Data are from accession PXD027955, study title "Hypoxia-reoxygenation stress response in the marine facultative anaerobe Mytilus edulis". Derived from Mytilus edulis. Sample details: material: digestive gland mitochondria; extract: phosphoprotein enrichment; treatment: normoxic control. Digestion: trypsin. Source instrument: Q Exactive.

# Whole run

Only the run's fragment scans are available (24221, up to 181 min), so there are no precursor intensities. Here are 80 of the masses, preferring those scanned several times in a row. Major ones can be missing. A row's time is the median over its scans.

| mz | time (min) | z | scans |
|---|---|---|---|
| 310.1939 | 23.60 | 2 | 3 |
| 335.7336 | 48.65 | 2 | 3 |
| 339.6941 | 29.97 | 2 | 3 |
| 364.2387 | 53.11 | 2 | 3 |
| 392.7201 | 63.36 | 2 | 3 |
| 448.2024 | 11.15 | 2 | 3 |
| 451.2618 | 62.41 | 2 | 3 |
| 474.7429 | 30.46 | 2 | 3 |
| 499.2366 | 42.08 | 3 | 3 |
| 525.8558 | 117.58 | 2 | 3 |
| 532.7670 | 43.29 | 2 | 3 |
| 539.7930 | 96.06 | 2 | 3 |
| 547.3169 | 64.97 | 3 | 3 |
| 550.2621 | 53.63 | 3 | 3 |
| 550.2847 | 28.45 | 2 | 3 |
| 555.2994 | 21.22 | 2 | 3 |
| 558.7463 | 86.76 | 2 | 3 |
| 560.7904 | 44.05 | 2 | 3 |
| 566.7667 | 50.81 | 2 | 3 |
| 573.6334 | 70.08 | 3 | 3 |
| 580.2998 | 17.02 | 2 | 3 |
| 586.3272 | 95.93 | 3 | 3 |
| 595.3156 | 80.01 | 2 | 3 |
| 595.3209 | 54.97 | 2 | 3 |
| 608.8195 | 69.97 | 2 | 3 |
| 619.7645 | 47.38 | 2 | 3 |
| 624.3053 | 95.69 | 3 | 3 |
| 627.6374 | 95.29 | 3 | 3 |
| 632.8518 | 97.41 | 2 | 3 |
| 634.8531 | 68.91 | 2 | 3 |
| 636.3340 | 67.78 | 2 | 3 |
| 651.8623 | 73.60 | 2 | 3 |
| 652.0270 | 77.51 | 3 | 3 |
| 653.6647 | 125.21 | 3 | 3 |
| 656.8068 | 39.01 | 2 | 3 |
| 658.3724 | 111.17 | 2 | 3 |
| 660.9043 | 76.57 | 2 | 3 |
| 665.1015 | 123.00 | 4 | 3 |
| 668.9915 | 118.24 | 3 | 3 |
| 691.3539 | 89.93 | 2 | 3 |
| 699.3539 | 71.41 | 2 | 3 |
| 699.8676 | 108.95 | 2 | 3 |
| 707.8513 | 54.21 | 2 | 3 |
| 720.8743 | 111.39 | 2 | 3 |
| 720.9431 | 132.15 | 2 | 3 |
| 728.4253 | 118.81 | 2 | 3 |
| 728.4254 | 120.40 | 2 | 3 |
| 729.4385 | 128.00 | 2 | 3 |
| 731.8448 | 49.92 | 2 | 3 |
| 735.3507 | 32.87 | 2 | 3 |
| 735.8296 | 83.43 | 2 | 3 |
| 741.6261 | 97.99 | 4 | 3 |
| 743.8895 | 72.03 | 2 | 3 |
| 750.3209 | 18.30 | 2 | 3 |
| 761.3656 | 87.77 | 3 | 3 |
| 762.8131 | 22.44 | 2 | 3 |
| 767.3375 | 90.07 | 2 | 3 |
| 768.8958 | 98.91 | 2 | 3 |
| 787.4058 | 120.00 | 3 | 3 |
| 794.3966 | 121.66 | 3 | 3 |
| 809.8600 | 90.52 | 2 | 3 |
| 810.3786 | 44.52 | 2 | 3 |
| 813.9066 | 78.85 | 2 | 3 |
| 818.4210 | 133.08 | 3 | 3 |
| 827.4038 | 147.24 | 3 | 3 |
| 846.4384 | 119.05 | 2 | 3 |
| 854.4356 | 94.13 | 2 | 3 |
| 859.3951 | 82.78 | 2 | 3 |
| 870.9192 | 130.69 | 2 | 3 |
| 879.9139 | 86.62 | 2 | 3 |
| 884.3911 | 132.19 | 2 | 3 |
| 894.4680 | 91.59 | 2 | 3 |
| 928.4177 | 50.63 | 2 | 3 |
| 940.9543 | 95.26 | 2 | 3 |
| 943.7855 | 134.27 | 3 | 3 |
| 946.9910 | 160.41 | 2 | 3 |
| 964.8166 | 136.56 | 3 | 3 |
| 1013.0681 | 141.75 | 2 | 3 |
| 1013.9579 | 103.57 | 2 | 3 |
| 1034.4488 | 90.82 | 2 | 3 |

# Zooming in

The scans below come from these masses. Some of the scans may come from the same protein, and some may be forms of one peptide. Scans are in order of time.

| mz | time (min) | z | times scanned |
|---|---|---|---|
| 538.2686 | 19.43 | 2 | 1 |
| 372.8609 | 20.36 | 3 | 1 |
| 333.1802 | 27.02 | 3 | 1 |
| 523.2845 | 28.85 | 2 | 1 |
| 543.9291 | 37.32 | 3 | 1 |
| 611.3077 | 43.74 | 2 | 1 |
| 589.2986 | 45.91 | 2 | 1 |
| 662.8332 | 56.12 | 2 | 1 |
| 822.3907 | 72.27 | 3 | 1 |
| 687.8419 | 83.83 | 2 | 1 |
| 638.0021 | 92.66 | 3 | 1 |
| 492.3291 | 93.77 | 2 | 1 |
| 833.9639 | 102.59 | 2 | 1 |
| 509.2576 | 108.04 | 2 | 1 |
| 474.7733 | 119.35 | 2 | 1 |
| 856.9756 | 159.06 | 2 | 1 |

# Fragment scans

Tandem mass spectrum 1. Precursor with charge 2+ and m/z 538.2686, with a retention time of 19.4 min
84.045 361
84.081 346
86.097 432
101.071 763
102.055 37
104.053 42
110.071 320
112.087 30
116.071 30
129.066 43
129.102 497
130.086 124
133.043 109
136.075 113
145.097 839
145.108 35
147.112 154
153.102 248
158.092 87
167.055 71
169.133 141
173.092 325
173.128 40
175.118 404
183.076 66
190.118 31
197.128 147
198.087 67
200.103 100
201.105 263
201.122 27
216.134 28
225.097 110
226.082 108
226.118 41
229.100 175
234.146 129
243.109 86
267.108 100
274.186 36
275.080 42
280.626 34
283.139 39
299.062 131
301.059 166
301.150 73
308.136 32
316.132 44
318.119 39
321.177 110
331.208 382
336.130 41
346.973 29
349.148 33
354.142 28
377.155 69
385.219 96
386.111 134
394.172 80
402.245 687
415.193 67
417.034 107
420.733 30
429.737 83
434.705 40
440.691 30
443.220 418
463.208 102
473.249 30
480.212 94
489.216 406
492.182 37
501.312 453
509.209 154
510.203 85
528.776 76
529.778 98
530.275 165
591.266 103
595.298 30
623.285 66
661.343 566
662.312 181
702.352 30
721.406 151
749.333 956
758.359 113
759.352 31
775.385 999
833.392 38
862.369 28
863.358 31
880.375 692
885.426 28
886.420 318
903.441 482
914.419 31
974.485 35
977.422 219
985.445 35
Identified fragments: 175.118 (y1 +R), 274.186 (y2 +V), 331.208 (y3 +G), 402.245 (y4 +A), 501.312 (y5 +V), 661.343 (y6 +C[Carbamidomethyl]), 775.385 (y7 +N), 903.441 (y8 +Q), 974.485 (y9 +A), 173.092 (b2 +TA), 301.150 (b3 +Q), 415.193 (b4 +N), 158.092 (y1-NH3), 385.219 (y4-NH3), 758.359 (y7-NH3), 886.420 (y8-NH3), 283.139 (b3-H2O), 145.097 (a2), 84.045 (imm(Q-NH3)), 101.071 (imm(Q)), 112.087 (imm(R-NH3)), 133.043 (imm(C(cam)))
Likeliest peptide: TAQNC[Carbamidomethyl]VAGVR (confidence 99%)

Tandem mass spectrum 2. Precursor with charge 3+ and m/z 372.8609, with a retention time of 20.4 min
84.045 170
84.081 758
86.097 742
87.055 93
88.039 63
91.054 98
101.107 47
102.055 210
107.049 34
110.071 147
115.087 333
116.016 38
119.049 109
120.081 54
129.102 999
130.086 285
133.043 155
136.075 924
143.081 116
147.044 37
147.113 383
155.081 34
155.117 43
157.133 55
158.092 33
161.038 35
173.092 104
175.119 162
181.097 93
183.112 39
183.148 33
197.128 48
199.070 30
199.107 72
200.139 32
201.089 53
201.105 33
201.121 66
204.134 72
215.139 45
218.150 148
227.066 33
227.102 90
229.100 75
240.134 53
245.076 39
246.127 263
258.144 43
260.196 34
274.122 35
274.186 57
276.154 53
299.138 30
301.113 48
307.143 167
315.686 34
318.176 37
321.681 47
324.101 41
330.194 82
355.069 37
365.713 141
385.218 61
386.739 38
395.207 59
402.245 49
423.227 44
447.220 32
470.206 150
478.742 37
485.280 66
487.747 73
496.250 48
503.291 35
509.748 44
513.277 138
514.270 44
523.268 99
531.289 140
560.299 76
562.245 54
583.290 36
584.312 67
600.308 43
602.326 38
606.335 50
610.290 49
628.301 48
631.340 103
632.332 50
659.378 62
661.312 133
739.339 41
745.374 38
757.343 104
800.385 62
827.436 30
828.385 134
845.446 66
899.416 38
Identified fragments: 147.113 (y1 +K), 218.150 (y2 +A), 365.713 (y6^2), 845.446 (y7 +D), 423.227 (y7^2), 487.747 (y8^2 +E), 523.268 (y9^2 +A), 143.081 (b2 +AA), 899.416 (b8), 129.102 (y1-H2O), 130.086 (y1-NH3), 200.139 (y2-H2O), 201.121 (y2-NH3), 600.308 (y5-NH3), 827.436 (y7-H2O), 478.742 (y8-H2O^2), 115.087 (a2), 385.218 (internal-DLR), 513.277 (internal-LRNE), 84.045 (imm(E-H2O)), 84.081 (imm(K-NH3)), 86.097 (imm(L/I)), 87.055 (imm(N)), 88.039 (imm(D)), 101.107 (imm(K)), 102.055 (imm(E))
Likeliest peptide: AAEDLRNEAK (confidence 99%)

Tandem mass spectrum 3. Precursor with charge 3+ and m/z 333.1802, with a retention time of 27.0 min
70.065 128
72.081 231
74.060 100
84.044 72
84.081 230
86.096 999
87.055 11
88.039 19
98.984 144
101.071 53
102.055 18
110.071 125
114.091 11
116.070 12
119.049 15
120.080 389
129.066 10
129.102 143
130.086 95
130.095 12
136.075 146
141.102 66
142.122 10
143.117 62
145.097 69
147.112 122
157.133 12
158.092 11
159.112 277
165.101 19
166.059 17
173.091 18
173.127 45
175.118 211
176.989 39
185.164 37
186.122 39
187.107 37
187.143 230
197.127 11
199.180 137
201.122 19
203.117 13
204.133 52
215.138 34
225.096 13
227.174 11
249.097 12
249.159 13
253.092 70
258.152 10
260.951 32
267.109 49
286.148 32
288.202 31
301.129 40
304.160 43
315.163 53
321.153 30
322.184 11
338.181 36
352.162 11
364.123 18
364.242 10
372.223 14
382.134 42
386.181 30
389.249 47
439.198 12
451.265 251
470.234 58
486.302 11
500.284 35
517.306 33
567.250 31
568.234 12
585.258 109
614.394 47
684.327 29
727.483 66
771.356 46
Identified fragments: 147.112 (y1 +K), 74.060 (y1^2), 204.133 (y2 +G), 470.234 (y4 +HE), 585.258 (y5 +D), 684.327 (y6 +V), 771.356 (y7 +S), 386.181 (y7^2), 227.174 (b2 +LL), 129.102 (y1-H2O), 130.086 (y1-NH3), 186.122 (y2-H2O), 187.107 (y2-NH3), 315.163 (y3-H2O), 567.250 (y5-H2O), 568.234 (y5-NH3), 199.180 (a2), 352.162 (internal-VDH), 364.123 (internal-DHE-H2O), 382.134 (internal-DHE), 72.081 (imm(V)), 84.044 (imm(E-H2O)), 84.081 (imm(K-NH3)), 86.096 (imm(L/I)), 88.039 (imm(D)), 102.055 (imm(E)), 110.071 (imm(H))
Likeliest peptide: LLSVDHEGK (confidence 99%)

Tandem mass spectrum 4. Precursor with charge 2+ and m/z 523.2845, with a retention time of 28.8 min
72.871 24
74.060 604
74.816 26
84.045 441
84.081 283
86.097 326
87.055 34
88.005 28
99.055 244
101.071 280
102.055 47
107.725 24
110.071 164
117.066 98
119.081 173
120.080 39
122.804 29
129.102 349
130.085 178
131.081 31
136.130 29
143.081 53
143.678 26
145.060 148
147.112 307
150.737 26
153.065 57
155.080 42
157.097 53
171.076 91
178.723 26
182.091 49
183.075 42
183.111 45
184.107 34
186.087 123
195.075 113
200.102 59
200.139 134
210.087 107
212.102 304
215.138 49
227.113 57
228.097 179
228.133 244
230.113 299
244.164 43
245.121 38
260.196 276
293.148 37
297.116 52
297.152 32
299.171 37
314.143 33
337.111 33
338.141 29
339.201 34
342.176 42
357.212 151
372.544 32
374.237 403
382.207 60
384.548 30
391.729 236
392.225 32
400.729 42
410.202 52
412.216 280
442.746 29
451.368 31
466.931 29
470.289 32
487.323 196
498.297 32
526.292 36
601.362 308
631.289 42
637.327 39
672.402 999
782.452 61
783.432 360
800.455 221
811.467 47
Identified fragments: 147.112 (y1 +K), 260.196 (y2 +L), 374.237 (y3 +N), 487.323 (y4 +I), 601.362 (y5 +N), 672.402 (y6 +A), 800.455 (y7 +Q), 400.729 (y7^2), 145.060 (b2 +GS), 129.102 (y1-H2O), 130.085 (y1-NH3), 357.212 (y3-NH3), 470.289 (y4-NH3), 783.432 (y7-NH3), 392.225 (y7-NH3^2), 442.746 (y8-NH3^2), 228.097 (b3-H2O), 117.066 (a2), 186.087 (internal-AN), 200.102 (internal-QA), 200.139 (internal-NI-CO), 212.102 (internal-TQ-H2O), 228.133 (internal-NI), 230.113 (internal-TQ), 299.171 (internal-ANI), 314.143 (internal-QAN), 342.176 (internal-NIN), 74.060 (imm(T)), 84.045 (imm(Q-NH3)), 84.081 (imm(K-NH3)), 86.097 (imm(L/I)), 87.055 (imm(N)), 101.071 (imm(Q))
Likeliest peptide: GSTQANINLK (confidence 99%)

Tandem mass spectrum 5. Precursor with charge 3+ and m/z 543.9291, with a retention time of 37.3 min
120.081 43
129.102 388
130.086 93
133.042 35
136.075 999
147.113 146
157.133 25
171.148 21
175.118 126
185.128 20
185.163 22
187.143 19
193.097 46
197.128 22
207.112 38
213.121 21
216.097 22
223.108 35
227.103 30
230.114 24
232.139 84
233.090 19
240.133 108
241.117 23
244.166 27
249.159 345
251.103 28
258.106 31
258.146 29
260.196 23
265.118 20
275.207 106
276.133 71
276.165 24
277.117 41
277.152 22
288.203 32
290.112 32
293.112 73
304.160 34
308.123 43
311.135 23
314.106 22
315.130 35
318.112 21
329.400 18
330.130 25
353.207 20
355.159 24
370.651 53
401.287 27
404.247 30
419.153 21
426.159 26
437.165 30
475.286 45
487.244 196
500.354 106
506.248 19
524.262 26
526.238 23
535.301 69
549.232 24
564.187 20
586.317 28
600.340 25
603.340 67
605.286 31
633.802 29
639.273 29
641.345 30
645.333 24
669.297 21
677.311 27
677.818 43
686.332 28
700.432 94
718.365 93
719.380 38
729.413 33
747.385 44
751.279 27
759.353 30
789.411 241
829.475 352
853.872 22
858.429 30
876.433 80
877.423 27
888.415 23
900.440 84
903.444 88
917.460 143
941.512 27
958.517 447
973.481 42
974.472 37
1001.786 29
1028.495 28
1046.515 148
Identified fragments: 147.113 (y1 +K), 275.207 (y2 +K), 404.247 (y3 +E), 475.286 (y4 +A), 603.340 (y5 +Q), 718.365 (y6 +D), 789.411 (y7 +A), 917.460 (y8 +Q), 1046.515 (y9 +E), 605.286 (y10^2 +Y), 633.802 (y11^2 +G), 677.311 (y12^2 +S), 277.152 (b2 +LY), 129.102 (y1-H2O), 130.086 (y1-NH3), 586.317 (y5-NH3), 900.440 (y8-NH3), 1028.495 (y9-H2O), 249.159 (a2), 290.112 (internal-YSG-H2O), 308.123 (internal-YSG), 437.165 (internal-SGYE), 136.075 (imm(Y)), 677.818 (y12^2 iso1)
Likeliest peptide: LYSGYEQADQAEKK (confidence 99%)

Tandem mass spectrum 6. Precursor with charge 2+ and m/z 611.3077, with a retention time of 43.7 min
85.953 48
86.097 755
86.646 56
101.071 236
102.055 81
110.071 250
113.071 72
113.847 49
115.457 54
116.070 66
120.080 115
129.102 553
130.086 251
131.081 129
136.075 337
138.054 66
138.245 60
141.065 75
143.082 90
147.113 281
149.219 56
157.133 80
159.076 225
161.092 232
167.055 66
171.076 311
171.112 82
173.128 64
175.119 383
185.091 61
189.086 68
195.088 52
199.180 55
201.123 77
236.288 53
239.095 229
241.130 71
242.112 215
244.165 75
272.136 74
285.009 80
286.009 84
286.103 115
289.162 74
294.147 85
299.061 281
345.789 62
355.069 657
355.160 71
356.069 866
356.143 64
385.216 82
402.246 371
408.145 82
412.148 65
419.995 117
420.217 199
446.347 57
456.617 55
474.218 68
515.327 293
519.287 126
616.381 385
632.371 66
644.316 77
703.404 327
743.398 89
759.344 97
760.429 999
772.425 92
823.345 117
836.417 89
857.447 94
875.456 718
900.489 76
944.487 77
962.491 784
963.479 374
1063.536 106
Identified fragments: 175.119 (y1 +R), 289.162 (y2 +N), 402.246 (y3 +L), 515.327 (y4 +I), 616.381 (y5 +T), 703.404 (y6 +S), 760.429 (y7 +G), 875.456 (y8 +D), 962.491 (y9 +S), 1063.536 (y10 +T), 159.076 (b2 +AS), 272.136 (y2-NH3), 385.216 (y3-NH3), 743.398 (y7-NH3), 857.447 (y8-H2O), 944.487 (y9-H2O), 141.065 (b2-H2O), 242.112 (b3-H2O), 131.081 (a2), 161.092 (internal-ST-CO), 171.076 (internal-ST-H2O), 189.086 (internal-ST), 86.097 (imm(L/I))
Likeliest peptide: ASTSDGSTILNR (confidence 99%)

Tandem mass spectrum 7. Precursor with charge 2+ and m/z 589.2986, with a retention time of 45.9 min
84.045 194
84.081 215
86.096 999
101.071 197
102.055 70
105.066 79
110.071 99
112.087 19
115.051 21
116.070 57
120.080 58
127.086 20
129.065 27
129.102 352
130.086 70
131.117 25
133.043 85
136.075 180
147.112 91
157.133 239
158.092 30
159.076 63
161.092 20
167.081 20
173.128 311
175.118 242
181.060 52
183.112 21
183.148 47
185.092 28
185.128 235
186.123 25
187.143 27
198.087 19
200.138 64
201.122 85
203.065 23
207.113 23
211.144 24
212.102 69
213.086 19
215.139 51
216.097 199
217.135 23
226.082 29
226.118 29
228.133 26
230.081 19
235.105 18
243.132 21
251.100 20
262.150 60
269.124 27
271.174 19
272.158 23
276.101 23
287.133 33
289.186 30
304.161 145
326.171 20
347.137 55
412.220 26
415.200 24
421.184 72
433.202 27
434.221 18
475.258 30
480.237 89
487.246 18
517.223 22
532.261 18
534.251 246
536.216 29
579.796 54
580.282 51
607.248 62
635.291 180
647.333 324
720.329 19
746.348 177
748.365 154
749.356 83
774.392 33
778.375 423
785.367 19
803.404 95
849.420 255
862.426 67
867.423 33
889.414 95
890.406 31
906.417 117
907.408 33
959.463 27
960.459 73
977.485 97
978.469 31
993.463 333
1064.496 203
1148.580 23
Identified fragments: 175.118 (y1 +R), 304.161 (y2 +E), 433.202 (y3 +E), 534.251 (y4 +T), 647.333 (y5 +I), 778.375 (y6 +M), 993.463 (y8 +SQ), 1064.496 (y9 +A), 185.128 (b2 +IA), 272.158 (b3 +S), 158.092 (y1-NH3), 287.133 (y2-NH3), 517.223 (y4-NH3), 889.414 (y7-NH3), 157.133 (a2), 159.076 (internal-AS), 187.143 (internal-IT-CO), 198.087 (internal-SQ-H2O), 215.139 (internal-IT), 216.097 (internal-SQ), 347.137 (internal-SQM), 84.045 (imm(E-H2O)), 86.096 (imm(L/I)), 101.071 (imm(Q)), 102.055 (imm(E)), 112.087 (imm(R-NH3))
Likeliest peptide: IASQMITEER (confidence 99%)

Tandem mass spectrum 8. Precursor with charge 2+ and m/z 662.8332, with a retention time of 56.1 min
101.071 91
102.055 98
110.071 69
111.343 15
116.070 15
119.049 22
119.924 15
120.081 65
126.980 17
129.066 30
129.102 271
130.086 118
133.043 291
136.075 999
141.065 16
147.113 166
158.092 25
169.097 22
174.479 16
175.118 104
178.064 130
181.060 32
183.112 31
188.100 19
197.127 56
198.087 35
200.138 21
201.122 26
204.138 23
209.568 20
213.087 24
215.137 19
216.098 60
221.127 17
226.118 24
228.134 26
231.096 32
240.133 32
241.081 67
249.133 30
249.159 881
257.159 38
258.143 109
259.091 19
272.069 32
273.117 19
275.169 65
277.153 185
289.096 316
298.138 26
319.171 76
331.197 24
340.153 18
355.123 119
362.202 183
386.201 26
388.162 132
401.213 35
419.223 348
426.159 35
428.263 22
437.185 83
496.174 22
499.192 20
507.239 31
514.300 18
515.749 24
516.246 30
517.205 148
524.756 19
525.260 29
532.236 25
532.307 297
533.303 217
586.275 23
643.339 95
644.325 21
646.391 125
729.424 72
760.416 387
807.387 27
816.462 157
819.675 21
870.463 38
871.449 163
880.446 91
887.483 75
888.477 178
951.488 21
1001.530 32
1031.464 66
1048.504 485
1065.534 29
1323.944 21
Identified fragments: 147.113 (y1 +K), 275.169 (y2 +Q), 362.202 (y3 +S), 419.223 (y4 +G), 532.307 (y5 +I), 760.416 (y7 +VE), 888.477 (y8 +Q), 1048.504 (y9 +C[Carbamidomethyl]), 524.756 (y9^2), 277.153 (b2 +YI), 437.185 (b3 +C[Carbamidomethyl]), 129.102 (y1-H2O), 130.086 (y1-NH3), 257.159 (y2-H2O), 258.143 (y2-NH3), 401.213 (y4-H2O), 514.300 (y5-H2O), 643.339 (y6-H2O), 644.325 (y6-NH3), 870.463 (y8-H2O), 871.449 (y8-NH3), 515.749 (y9-H2O^2), 516.246 (y9-NH3^2), 249.159 (a2), 188.100 (internal-SQ-CO), 198.087 (internal-SQ-H2O), 200.138 (internal-QV-CO), 216.098 (internal-SQ), 228.134 (internal-QV), 273.117 (internal-GSQ), 289.096 (internal-C[Carbamidomethyl]Q), 386.201 (internal-IGSQ), 388.162 (internal-C[Carbamidomethyl]QV), 517.205 (internal-C[Carbamidomethyl]QVE), 101.071 (imm(Q)), 102.055 (imm(E)), 133.043 (imm(C(cam))), 136.075 (imm(Y))
Likeliest peptide: YIC[Carbamidomethyl]QVEIGSQK (confidence 99%)

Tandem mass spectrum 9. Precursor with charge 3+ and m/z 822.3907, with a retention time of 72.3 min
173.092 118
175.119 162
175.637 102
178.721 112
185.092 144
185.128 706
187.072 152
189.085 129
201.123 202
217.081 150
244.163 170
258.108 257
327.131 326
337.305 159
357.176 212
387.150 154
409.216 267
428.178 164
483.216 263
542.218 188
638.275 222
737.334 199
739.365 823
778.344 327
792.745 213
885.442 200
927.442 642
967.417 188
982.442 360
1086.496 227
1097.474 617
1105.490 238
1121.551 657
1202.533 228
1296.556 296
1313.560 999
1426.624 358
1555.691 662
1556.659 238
Identified fragments: 175.119 (y1 +R), 409.216 (y3 +AY), 739.365 (y6 +SKD), 982.442 (y8 +QD), 1097.474 (y9 +D), 1313.560 (y11 +SE), 1426.624 (y12 +I), 1555.691 (y13 +E), 778.344 (y13^2), 1105.490 (y19^2), 737.334 (y19^3), 185.128 (b2 +AI), 483.216 (y8-NH3^2), 1296.556 (y11-NH3), 187.072 (internal-DA), 189.085 (internal-SE-CO), 201.123 (internal-IS), 217.081 (internal-SE), 327.131 (internal-PDN), 357.176 (internal-NIE), 428.178 (internal-PDNT), 542.218 (internal-PDNTN)
Likeliest peptide: AIAPDNTNIEISEDQDSKDAYR (confidence 90%)

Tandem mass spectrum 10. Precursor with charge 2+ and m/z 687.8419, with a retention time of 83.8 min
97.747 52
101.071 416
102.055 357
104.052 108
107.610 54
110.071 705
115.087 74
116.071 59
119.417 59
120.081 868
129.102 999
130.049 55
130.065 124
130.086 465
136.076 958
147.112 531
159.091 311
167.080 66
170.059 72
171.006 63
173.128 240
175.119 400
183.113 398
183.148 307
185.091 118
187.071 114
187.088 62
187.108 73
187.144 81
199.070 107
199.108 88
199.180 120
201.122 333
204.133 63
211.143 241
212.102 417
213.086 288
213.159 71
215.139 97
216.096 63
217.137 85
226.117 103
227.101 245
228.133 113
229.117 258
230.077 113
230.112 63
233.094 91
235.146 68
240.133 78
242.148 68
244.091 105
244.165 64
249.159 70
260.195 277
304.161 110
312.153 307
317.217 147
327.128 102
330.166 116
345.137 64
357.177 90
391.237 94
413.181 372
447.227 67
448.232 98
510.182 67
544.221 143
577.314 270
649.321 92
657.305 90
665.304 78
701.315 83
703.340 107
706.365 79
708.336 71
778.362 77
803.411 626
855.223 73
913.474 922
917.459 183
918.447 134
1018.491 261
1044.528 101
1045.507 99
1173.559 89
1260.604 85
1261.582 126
Identified fragments: 147.112 (y1 +K), 260.195 (y2 +I), 391.237 (y3 +M), 577.314 (y4 +W), 706.365 (y5 +E), 803.411 (y6 +P), 917.459 (y7 +N), 1018.491 (y8 +T), 1261.582 (y10 +DQ), 229.117 (b2 +ID), 357.177 (b3 +Q), 129.102 (y1-H2O), 130.086 (y1-NH3), 201.122 (a2), 327.128 (internal-DQT-H2O), 345.137 (internal-DQT), 413.181 (internal-PEW), 544.221 (internal-PEWM), 657.305 (internal-PEWMI), 101.071 (imm(Q)), 102.055 (imm(E)), 104.052 (imm(M)), 159.091 (imm(W))
Likeliest peptide: IDQTNPEWMIK (confidence 99%)

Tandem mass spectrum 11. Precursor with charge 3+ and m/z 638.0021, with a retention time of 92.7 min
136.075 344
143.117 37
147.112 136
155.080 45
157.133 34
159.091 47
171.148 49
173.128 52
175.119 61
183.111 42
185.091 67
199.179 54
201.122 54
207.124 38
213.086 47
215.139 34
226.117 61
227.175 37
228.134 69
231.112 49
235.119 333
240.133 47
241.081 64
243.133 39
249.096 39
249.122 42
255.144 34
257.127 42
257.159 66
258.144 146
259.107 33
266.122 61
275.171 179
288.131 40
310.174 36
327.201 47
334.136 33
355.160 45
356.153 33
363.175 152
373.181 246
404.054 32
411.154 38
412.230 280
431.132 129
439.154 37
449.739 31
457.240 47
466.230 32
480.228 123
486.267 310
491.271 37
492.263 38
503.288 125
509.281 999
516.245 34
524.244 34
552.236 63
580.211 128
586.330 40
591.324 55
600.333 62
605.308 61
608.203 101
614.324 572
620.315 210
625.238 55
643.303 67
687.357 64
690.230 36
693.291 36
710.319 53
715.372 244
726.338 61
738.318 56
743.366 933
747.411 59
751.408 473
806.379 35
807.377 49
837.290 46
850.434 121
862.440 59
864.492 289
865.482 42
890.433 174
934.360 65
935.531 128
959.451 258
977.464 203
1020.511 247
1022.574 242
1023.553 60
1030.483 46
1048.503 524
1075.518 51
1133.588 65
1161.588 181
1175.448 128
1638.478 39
Identified fragments: 147.112 (y1 +K), 275.171 (y2 +Q), 412.230 (y3 +H), 509.281 (y4 +P), 255.144 (y4^2), 751.408 (y6 +LE), 864.492 (y7 +L), 935.531 (y8 +A), 373.181 (b3 +RTD), 486.267 (b4 +L), 614.324 (b5 +Q), 743.366 (b6 +E), 890.433 (b7 +F), 977.464 (b8 +S), 1048.503 (b9 +A), 1161.588 (b10 +L), 257.159 (y2-H2O), 258.144 (y2-NH3), 491.271 (y4-H2O), 620.315 (y5-H2O), 356.153 (b3-NH3), 726.338 (b6-NH3), 959.451 (b8-H2O), 480.228 (b8-H2O^2), 1030.483 (b9-H2O), 516.245 (b9-NH3^2), 586.330 (a5), 715.372 (a6), 862.440 (a7), 1020.511 (a9), 1133.588 (a10), 199.179 (internal-LL-CO), 207.124 (internal-PH-CO), 215.139 (internal-LE-CO), 227.175 (internal-LL), 235.119 (internal-PH), 243.133 (internal-LE), 266.122 (internal-HQ), 363.175 (internal-PHQ)
Likeliest peptide: RTDLQEFSALLEPHQK (confidence 99%)

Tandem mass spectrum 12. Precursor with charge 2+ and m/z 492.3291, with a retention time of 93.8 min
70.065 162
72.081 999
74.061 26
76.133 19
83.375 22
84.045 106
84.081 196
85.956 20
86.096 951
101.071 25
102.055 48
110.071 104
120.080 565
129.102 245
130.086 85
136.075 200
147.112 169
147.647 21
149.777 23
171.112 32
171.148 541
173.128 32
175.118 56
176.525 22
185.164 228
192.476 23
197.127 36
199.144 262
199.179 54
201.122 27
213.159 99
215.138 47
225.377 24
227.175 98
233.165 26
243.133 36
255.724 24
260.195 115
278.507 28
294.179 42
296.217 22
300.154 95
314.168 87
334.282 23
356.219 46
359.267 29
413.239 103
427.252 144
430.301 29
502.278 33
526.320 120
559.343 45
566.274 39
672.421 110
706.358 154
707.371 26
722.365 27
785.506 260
Identified fragments: 147.112 (y1 +K), 260.195 (y2 +I), 359.267 (y3 +V), 430.301 (y4 +A), 559.343 (y5 +E), 672.421 (y6 +L), 785.506 (y7 +L), 199.144 (b2 +VV), 129.102 (y1-H2O), 130.086 (y1-NH3), 171.148 (a2), 171.112 (internal-AV), 185.164 (internal-VL-CO), 199.179 (internal-LL-CO), 213.159 (internal-VL), 215.138 (internal-LE-CO), 227.175 (internal-LL), 243.133 (internal-LE), 300.154 (internal-EAV), 314.168 (internal-LEA), 356.219 (internal-LLE), 413.239 (internal-LEAV), 427.252 (internal-LLEA), 72.081 (imm(V)), 84.045 (imm(E-H2O)), 84.081 (imm(K-NH3)), 86.096 (imm(L/I)), 102.055 (imm(E))
Likeliest peptide: VVLLEAVIK (confidence 99%)

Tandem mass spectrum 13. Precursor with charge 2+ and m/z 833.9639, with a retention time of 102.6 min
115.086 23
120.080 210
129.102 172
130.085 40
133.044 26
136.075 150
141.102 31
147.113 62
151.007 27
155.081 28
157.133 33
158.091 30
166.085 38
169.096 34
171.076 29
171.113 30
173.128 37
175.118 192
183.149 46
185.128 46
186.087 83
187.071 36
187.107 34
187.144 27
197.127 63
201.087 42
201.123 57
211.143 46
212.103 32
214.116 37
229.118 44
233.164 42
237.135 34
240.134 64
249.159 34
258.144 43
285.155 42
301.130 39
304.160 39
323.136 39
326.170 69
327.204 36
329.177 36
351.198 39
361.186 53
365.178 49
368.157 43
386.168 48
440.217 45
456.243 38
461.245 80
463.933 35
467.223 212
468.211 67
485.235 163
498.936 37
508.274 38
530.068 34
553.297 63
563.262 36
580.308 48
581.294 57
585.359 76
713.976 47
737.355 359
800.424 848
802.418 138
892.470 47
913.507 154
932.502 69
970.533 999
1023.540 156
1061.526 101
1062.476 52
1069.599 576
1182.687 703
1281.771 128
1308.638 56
Identified fragments: 175.118 (y1 +R), 461.245 (y4 +TGQ), 800.424 (y7 +PLE), 913.507 (y8 +I), 970.533 (y9 +G), 1069.599 (y10 +V), 1182.687 (y11 +L), 201.087 (b2 +EA), 386.168 (b4 +AN), 485.235 (b5 +V), 158.091 (y1-NH3), 368.157 (b4-H2O), 467.223 (b5-H2O), 468.211 (b5-NH3), 580.308 (b6-H2O), 581.294 (b6-NH3), 171.113 (internal-GI), 183.149 (internal-IP-CO), 186.087 (internal-AN), 211.143 (internal-IP), 214.116 (internal-NV), 285.155 (internal-ANV), 327.204 (internal-NVL)
Likeliest peptide: EAANVLVGIPLETGQR (confidence 99%)

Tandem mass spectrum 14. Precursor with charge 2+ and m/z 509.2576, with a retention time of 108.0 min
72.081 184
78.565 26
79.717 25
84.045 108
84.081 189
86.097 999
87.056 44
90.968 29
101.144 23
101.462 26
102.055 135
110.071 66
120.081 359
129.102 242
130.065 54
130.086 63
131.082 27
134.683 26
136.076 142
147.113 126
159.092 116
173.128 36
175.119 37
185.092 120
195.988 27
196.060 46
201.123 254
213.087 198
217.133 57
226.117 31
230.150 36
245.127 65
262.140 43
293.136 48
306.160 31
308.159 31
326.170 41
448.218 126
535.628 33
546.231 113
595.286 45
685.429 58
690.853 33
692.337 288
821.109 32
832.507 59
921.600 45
Identified fragments: 147.113 (y1 +K), 262.140 (y2 +D), 448.218 (y3 +W), 595.286 (y4 +F), 692.337 (y5 +P), 213.087 (b2 +DP), 326.170 (b3 +L), 129.102 (y1-H2O), 130.086 (y1-NH3), 308.159 (b3-H2O), 185.092 (a2), 217.133 (internal-PF-CO), 245.127 (internal-PF), 546.231 (internal-PFWD), 84.081 (imm(K-NH3)), 86.097 (imm(L/I)), 120.081 (imm(F)), 159.092 (imm(W))
Likeliest peptide: DPLPFWDK (confidence 99%)

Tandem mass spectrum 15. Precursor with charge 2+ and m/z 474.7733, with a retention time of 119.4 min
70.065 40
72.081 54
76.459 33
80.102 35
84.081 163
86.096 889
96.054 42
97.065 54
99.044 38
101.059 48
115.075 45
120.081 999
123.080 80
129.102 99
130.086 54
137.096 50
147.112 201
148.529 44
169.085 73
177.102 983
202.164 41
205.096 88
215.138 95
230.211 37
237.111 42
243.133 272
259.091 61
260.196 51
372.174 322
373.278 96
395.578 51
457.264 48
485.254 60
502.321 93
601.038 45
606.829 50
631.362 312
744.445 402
Identified fragments: 147.112 (y1 +K), 260.196 (y2 +L), 373.278 (y3 +I), 502.321 (y4 +E), 631.362 (y5 +E), 744.445 (y6 +L), 205.096 (b2 +GF), 129.102 (y1-H2O), 130.086 (y1-NH3), 177.102 (a2), 215.138 (internal-LE-CO), 243.133 (internal-LE), 259.091 (internal-EE), 372.174 (internal-LEE), 84.081 (imm(K-NH3)), 86.096 (imm(L/I)), 120.081 (imm(F))
Likeliest peptide: GFLEEILK (confidence 95%)

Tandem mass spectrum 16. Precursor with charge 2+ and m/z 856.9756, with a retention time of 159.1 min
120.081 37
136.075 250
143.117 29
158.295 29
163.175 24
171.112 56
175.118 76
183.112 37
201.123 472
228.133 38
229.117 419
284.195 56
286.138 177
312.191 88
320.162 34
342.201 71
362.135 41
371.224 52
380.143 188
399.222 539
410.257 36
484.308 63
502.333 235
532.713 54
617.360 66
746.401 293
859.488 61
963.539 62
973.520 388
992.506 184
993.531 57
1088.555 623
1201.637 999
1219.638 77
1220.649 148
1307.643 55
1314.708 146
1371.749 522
Identified fragments: 175.118 (y1 +R), 502.333 (y4 +TLI), 617.360 (y5 +D), 746.401 (y6 +E), 859.488 (y7 +I), 973.520 (y8 +N), 1088.555 (y9 +D), 1201.637 (y10 +L), 1371.749 (y12 +GI), 229.117 (b2 +DL), 342.201 (b3 +L), 399.222 (b4 +G), 201.123 (a2), 143.117 (internal-LG-CO), 171.112 (internal-LG), 228.133 (internal-NI), 284.195 (internal-LLG)
Likeliest peptide: DLLGILDNIEDTLIR (confidence 99%)

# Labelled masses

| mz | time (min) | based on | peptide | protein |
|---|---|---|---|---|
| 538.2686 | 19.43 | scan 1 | TAQNC[Carbamidomethyl]VAGVR | SH3 domain-containing protein (A0A8S3T9U4) |
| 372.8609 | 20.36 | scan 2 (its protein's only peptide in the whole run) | AAEDLRNEAK | Uncharacterized protein (A0A8S3QTW6) (rests on one peptide) |
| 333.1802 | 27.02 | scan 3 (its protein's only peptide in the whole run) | LLSVDHEGK | Uncharacterized protein (A0A8S3UFM7) (rests on one peptide) |
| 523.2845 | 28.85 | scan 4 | GSTQANINLK | Ig-like domain-containing protein (A0A8S3TS56) |
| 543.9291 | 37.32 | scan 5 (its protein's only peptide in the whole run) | LYSGYEQADQAEKK | APP (A0A8S3RNC5) (rests on one peptide) |
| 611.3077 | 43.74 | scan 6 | ASTSDGSTILNR | COP9 signalosome complex subunit 4 (A0A8S3RWI4) |
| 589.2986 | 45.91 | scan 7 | IASQMITEER | COP9 signalosome complex subunit 4 (A0A8S3RWI4) |
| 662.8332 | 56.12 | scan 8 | YIC[Carbamidomethyl]QVEIGSQK | Ig-like domain-containing protein (A0A8S3TS56) |
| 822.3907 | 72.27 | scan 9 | AIAPDNTNIEISEDQDSKDAYR | Ig-like domain-containing protein (A0A8S3TS56) |
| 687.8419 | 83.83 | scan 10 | IDQTNPEWMIK | COP9 signalosome complex subunit 4 (A0A8S3RWI4) |
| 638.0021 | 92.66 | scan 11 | RTDLQEFSALLEPHQK | COP9 signalosome complex subunit 4 (A0A8S3RWI4) |
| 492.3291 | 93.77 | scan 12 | VVLLEAVIK | 4-aminobutyrate--2-oxoglutarate transaminase (A0A8S3QRJ3) |
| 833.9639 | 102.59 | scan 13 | EAANVLVGIPLETGQR | COP9 signalosome complex subunit 4 (A0A8S3RWI4) |
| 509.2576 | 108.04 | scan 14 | DPLPFWDK | COP9 signalosome complex subunit 4 (A0A8S3RWI4) |
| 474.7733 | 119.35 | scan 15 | GFLEEILK | COP9 signalosome complex subunit 4 (A0A8S3RWI4) |
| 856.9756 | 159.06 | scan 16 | DLLGILDNIEDTLIR | SH3 domain-containing protein (A0A8S3T9U4) |

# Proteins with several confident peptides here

- Scans 1 and 16: 2 peptides of SH3 domain-containing protein (MEDL_40552, A0A8S3T9U4). These scans cover residues 174-183 and 401-415 of its 882 residues.
- Scans 4, 8 and 9: 3 peptides of Ig-like domain-containing protein (MEDL_45308, A0A8S3TS56). These scans cover residues 67-88, 114-124 and 314-323 of its 365 residues.
- Scans 6, 7, 10, 11, 13, 14 and 15: 7 peptides of COP9 signalosome complex subunit 4 (MEDL_24758, A0A8S3RWI4). These scans cover residues 541-548, 635-650, 788-815, 851-860, 878-885 and 901-911 of its 920 residues.